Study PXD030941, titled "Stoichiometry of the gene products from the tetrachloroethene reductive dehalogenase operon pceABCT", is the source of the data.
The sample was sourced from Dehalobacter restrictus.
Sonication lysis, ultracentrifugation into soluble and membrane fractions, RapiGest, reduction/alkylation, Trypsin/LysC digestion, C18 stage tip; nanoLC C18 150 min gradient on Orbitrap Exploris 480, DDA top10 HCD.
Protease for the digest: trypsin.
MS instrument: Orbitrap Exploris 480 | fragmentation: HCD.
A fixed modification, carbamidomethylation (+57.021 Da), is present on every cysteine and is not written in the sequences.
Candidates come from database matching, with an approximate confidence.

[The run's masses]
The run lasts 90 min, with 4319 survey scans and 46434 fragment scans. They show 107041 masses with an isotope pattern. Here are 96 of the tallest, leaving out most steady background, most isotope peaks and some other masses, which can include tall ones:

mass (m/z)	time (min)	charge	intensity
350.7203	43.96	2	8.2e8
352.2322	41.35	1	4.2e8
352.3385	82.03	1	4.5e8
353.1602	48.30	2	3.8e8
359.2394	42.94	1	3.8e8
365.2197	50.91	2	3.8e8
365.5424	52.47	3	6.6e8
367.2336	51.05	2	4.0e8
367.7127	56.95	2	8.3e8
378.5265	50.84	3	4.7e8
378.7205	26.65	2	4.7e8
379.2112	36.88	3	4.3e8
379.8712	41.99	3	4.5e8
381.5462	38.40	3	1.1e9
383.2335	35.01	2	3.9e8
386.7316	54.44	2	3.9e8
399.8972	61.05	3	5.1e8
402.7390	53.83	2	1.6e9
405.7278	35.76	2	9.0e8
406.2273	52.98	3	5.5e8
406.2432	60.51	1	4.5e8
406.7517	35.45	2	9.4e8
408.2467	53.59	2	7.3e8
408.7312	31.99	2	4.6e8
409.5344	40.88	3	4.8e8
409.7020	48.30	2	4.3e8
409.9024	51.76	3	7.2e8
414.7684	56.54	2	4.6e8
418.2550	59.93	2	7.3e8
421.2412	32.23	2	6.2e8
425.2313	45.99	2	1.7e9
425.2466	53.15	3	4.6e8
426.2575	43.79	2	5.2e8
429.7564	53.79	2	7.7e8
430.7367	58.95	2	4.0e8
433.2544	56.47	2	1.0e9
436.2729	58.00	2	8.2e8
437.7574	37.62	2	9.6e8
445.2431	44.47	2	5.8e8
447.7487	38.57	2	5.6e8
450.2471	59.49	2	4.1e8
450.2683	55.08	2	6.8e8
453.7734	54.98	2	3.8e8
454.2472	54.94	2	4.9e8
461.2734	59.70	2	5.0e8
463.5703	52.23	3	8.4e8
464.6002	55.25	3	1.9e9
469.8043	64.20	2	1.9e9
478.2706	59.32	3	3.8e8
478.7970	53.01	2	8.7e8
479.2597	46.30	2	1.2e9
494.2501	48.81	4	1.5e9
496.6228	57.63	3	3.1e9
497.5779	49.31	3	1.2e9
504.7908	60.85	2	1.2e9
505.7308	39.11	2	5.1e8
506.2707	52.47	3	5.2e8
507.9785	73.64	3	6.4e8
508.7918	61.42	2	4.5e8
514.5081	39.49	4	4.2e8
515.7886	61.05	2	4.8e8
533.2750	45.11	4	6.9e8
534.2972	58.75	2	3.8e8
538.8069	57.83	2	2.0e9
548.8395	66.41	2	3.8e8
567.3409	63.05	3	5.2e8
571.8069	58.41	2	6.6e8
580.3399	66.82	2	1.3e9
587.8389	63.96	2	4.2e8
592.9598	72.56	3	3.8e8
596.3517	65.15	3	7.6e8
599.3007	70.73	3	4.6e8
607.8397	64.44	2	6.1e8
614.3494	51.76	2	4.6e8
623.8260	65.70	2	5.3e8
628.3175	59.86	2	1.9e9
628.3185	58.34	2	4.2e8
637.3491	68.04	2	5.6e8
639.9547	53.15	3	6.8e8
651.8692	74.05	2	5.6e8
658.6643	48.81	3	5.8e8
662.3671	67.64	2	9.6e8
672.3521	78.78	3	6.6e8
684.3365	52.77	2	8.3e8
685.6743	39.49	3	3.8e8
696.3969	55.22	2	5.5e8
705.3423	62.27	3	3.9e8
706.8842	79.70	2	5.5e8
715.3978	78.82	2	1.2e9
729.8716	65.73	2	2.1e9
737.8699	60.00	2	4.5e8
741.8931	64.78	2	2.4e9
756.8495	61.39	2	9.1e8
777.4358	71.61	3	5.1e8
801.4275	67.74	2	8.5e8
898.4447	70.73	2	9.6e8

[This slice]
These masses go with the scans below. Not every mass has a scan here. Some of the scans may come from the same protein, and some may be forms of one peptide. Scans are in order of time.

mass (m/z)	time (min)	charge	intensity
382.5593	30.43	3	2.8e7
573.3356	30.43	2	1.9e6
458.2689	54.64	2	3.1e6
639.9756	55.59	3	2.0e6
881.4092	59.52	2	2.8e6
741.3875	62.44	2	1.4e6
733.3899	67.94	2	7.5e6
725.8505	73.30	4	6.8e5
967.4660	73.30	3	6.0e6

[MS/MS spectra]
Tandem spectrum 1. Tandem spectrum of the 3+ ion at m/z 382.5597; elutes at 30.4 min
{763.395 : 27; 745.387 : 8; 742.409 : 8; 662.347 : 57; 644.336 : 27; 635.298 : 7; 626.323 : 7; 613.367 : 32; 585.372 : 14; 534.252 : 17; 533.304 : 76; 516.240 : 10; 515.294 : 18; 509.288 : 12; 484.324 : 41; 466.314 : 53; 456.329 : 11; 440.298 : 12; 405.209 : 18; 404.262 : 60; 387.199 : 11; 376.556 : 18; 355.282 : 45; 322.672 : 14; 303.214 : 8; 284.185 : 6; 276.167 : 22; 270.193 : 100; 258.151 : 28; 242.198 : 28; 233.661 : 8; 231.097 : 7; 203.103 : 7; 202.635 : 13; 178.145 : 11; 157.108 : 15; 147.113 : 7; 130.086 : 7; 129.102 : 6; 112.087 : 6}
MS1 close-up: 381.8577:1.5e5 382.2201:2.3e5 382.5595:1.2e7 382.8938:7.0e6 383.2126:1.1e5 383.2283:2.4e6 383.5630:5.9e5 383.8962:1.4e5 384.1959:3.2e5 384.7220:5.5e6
ID: RIITEETRK
Confidence: secure, 99%
Could also be: none
Source protein: Ketol-acid reductoisomerase (NADP(+)) (ilvC, A0A857DHG1)
Peak identities: 147.113 y1, 303.214 y2, 404.262 y3, 202.635 y3²⁺, 533.304 y4, 662.347 y5, 763.395 y6, 270.193 b2, 484.324 b4, 613.367 b5, 742.409 b6, 129.102 y1-H2O, 130.086 y1-NH3, 515.294 y4-H2O, 258.151 y4-H2O²⁺, 644.336 y5-H2O, 322.672 y5-H2O²⁺, 745.387 y6-H2O, 466.314 b4-H2O, 233.661 b4-H2O²⁺, 242.198 a2, 355.282 a3, 456.329 a4, 585.372 a5, 376.556 precursor-H2O³⁺, 203.103 internal-TE-CO, 231.097 internal-TE, 387.199 internal-ETR, 516.240 internal-EETR, 112.087 imm. R-NH3

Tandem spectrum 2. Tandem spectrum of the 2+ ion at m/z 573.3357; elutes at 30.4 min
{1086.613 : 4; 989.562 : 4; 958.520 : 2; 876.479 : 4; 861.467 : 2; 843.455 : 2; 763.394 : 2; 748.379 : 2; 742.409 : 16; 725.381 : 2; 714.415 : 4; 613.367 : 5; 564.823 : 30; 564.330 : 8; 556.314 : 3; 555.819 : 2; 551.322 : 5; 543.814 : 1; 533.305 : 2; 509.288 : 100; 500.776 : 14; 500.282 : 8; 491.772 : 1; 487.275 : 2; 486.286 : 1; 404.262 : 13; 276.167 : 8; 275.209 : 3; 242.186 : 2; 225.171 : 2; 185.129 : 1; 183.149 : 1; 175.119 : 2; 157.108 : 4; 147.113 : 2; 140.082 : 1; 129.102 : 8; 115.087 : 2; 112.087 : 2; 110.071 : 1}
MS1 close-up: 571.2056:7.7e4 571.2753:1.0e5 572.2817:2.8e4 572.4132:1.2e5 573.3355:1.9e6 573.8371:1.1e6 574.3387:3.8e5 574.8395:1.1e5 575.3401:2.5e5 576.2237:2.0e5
Same neutral mass as scan 1, at another charge and at about the same time. The peaks in common include that scan's b5, b6, y1, y3, y4 and y6.
ID: RIITEETRK
Confidence: secure, 99%
Could also be: none
Source protein: Ketol-acid reductoisomerase (NADP(+)) (ilvC, A0A857DHG1)
Peak identities: 147.113 y1, 404.262 y3, 533.305 y4, 763.394 y6, 876.479 y7, 989.562 y8, 613.367 b5, 742.409 b6, 843.455 b7, 500.282 b8²⁺, 129.102 y1-H2O, 725.381 b6-NH3, 491.772 b8-NH3²⁺, 714.415 a6, 564.330 precursor-H2O²⁺, 564.823 precursor-NH3²⁺, 112.087 imm. R-NH3

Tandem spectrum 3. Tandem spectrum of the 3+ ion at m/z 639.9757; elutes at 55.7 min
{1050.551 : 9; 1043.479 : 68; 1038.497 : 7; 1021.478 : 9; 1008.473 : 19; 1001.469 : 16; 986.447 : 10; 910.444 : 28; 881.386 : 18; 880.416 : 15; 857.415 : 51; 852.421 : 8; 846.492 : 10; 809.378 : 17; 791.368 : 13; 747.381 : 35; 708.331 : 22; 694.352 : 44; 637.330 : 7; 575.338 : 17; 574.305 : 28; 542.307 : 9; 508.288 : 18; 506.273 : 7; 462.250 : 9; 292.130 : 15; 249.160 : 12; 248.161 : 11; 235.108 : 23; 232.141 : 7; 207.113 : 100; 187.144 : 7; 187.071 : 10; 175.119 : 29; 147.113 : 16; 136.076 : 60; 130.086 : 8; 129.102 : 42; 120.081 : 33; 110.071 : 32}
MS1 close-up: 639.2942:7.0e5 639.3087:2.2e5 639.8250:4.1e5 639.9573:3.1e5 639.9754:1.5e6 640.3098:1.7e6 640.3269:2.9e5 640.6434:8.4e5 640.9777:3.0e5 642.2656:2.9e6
ID: RYSVSDTAQYGDLMVGR
Confidence: secure, 99%
Could also be: none
Source protein: Ketol-acid reductoisomerase (NADP(+)) (ilvC, A0A857DHG1)
Peak identities: 175.119 y1, 232.141 y2, 462.250 y4, 575.338 y5, 747.381 y7, 910.444 y8, 1038.497 y9, 506.273 b4, 708.331 b6, 809.378 b7, 880.416 b8, 1008.473 b9, 1021.478 y9-NH3, 791.368 b7-H2O, 852.421 a8, 136.076 imm. Y

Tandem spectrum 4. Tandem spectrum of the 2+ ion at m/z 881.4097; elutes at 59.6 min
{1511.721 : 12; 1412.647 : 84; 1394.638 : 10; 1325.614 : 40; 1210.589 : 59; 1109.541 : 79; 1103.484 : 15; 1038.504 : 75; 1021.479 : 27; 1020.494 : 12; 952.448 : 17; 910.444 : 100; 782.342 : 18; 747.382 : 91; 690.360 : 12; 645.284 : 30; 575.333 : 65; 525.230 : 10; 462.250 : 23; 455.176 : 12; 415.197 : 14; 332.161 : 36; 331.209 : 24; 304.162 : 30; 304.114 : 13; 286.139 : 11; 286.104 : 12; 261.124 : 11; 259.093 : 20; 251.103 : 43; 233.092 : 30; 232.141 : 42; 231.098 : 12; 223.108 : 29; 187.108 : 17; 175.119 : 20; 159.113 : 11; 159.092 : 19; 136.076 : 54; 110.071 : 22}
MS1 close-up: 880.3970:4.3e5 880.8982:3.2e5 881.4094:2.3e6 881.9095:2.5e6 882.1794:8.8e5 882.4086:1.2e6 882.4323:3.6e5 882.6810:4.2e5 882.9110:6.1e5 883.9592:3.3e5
Relative to scan 3, this peptide measures about 156.10 Da lighter. Recurring here: scan 3's y1, y2, y4, y5, y7, y8 and y9.
ID: YSVSDTAQYGDLMVGR
Confidence: secure, 99%
Could also be: none
Source protein: Ketol-acid reductoisomerase (NADP(+)) (ilvC, A0A857DHG1)
Peak identities: 175.119 y1, 232.141 y2, 331.209 y3, 462.250 y4, 575.333 y5, 690.360 y6, 747.382 y7, 910.444 y8, 1038.504 y9, 1109.541 y10, 1210.589 y11, 1325.614 y12, 1412.647 y13, 1511.721 y14, 251.103 b2, 1020.494 y9-H2O, 1021.479 y9-NH3, 1394.638 y13-H2O, 233.092 b2-H2O, 332.161 b3-H2O, 223.108 a2, 159.113 internal-SV-CO, 187.108 internal-SV, 286.104 internal-SDT-H2O, 286.139 internal-GDL, 304.114 internal-SDT, 136.076 imm. Y

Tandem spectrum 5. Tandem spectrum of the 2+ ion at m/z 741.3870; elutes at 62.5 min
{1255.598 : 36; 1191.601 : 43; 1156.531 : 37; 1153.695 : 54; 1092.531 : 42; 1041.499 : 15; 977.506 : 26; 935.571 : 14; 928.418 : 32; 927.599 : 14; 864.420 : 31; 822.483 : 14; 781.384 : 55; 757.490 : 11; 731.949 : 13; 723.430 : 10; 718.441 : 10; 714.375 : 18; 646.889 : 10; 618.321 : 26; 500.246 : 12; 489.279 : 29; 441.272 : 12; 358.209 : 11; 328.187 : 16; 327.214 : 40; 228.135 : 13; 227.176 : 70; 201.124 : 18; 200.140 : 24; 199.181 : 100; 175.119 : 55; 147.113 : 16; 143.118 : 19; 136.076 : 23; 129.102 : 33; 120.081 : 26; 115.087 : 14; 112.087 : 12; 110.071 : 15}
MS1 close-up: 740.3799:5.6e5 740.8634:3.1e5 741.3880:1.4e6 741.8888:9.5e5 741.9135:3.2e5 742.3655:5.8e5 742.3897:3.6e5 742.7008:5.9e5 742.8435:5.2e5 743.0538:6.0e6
ID: LIVDLM[Oxidation]YEGGISR
Confidence: secure, 99%
Could also be: none
Source protein: Ketol-acid reductoisomerase (NADP(+)) (ilvC, A0A857DHG1)
Peak identities: 175.119 y1, 489.279 y5, 618.321 y6, 781.384 y7, 928.418 y8, 1041.499 y9, 1156.531 y10, 1255.598 y11, 227.176 b2, 441.272 b4, 358.209 y3-NH3, 864.420 y8-CH4SO, 977.506 y9-CH4SO, 1092.531 y10-CH4SO, 1191.601 y11-CH4SO, 199.181 a2, 201.124 internal-IS, 228.135 internal-GGI, 328.187 internal-IVD, 112.087 imm. R-NH3, 136.076 imm. Y

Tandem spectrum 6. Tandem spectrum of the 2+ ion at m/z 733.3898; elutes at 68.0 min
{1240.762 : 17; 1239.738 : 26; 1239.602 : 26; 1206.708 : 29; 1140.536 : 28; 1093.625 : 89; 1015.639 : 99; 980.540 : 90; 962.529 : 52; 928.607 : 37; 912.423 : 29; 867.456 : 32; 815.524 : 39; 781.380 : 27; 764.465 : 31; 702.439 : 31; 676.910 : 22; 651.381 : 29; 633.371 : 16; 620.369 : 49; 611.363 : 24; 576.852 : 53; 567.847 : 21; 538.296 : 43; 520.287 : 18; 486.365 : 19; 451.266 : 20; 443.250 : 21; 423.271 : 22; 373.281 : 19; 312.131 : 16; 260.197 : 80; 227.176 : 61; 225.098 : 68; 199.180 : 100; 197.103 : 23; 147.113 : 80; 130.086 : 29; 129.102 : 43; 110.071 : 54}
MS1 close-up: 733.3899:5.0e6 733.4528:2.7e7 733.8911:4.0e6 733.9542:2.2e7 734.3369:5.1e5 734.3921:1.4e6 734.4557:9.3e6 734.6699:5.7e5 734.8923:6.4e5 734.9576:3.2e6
Compared with scan 5, the neutral mass is about 15.99 Da lighter. The peaks in common include scan 5's b2 and y7. Moved by the same mass: that scan's y8 to 912.423, y10 to 1140.536, y11 to 1239.602.
ID: LIVDLMYEGGISR
Confidence: probable, 90%
Could also be: none
Source protein: Ketol-acid reductoisomerase (NADP(+)) (ilvC, A0A857DHG1)
Peak identities: 781.380 y7, 912.423 y8, 1140.536 y10, 1239.602 y11, 227.176 b2, 199.180 a2
Likely interfering peptide: ILSHSLLSELIIK, charge 2, m/z 733.45; its peaks: 147.113 y1, 260.197 y2, 373.281 y3, 451.266 b4, 486.365 y4, 538.296 b5, 651.381 b6, 702.439 y6, 764.465 b7, 815.524 y7, 928.607 y8, 980.540 b9, 1015.639 y9, 1093.625 b10, 1206.708 b11

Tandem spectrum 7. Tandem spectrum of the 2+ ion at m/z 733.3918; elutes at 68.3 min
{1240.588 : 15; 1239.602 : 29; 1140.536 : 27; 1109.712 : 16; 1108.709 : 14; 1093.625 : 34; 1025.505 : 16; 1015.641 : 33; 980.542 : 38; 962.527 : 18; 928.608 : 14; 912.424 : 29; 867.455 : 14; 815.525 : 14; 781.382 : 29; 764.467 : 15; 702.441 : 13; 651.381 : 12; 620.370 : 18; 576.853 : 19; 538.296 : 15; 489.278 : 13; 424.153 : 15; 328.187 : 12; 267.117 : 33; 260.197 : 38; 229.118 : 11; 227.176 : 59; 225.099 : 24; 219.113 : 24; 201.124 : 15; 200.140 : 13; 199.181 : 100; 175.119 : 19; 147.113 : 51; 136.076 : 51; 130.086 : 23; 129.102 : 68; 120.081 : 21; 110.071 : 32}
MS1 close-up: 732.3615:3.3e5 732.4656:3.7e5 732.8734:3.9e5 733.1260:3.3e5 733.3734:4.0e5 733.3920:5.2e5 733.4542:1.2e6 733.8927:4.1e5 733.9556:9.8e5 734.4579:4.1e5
The same precursor as scan 6 and at about the same time. Shared peaks include scan 6's b2, y7, y8, y10 and y11.
ID: LIVDLMYEGGISR
Confidence: secure, 99%
Could also be: none
Source protein: Ketol-acid reductoisomerase (NADP(+)) (ilvC, A0A857DHG1)
Peak identities: 175.119 y1, 489.278 y5, 781.382 y7, 912.424 y8, 1025.505 y9, 1140.536 y10, 1239.602 y11, 227.176 b2, 199.181 a2, 328.187 internal-IVD, 424.153 internal-MYE, 136.076 imm. Y
Likely interfering peptide: ILSHSLLSELIIK, charge 2, m/z 733.45; its peaks: 147.113 y1, 260.197 y2, 538.296 b5, 651.381 b6, 702.441 y6, 764.467 b7, 815.525 y7, 928.608 y8, 980.542 b9, 1015.641 y9, 1093.625 b10

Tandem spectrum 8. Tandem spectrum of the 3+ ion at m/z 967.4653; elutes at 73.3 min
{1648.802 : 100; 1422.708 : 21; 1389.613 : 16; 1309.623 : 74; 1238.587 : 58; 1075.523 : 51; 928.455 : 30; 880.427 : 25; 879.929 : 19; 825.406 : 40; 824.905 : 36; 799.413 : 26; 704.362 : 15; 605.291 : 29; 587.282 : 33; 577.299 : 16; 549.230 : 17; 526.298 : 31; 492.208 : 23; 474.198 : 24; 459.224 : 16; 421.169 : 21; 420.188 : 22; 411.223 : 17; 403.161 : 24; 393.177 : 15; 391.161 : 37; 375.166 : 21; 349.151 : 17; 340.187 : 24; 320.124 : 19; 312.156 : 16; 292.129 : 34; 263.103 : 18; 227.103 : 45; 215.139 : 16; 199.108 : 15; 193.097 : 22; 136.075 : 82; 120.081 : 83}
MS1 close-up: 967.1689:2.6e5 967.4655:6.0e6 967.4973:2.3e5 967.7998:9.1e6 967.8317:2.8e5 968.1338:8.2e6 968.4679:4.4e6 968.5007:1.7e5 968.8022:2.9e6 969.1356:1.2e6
ID: AGFDTLVEAGYQPEIAYFECLHELK
Confidence: secure, 99%
Could also be: none
Source protein: Ketol-acid reductoisomerase (NADP(+)) (ilvC, A0A857DHG1)
Peak identities: 526.298 y4, 799.413 y6, 928.455 y7, 1075.523 y8, 1238.587 y9, 1309.623 y10, 1422.708 y11, 1648.802 y13, 824.905 y13²⁺, 391.161 b4, 492.208 b5, 605.291 b6, 704.362 b7, 879.929 y14-H2O²⁺, 880.427 y14-NH3²⁺, 474.198 b5-H2O, 587.282 b6-H2O, 577.299 a6, 199.108 internal-PE-CO, 215.139 internal-TL, 227.103 internal-PE, 263.103 internal-FD, 292.129 internal-YQ, 320.124 internal-GFD, 340.187 internal-PEI, 349.151 internal-GYQ, 403.161 internal-ECL, 411.223 internal-PEIA, 420.188 internal-AGYQ, 421.169 internal-GFDT, 120.081 imm. F, 136.075 imm. Y, 825.406 y13²⁺ iso1

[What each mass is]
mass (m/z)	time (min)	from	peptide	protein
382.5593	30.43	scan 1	RIITEETRK	ilvC
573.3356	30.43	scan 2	RIITEETRK	ilvC
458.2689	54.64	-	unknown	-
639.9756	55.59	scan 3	RYSVSDTAQYGDLMVGR	ilvC
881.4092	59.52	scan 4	YSVSDTAQYGDLMVGR	ilvC
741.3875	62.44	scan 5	LIVDLM[Oxidation]YEGGISR	ilvC
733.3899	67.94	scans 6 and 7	LIVDLMYEGGISR	ilvC
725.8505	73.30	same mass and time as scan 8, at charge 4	AGFDTLVEAGYQPEIAYFECLHELK	ilvC
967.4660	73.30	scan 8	AGFDTLVEAGYQPEIAYFECLHELK	ilvC

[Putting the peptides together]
- Scans 1, 2, 3, 4, 5, 6, 7 and 8: 5 peptides of Ketol-acid reductoisomerase (NADP(+)) (ilvC, A0A857DHG1). These scans cover residues 209-246 and 248-273 of its 331 residues.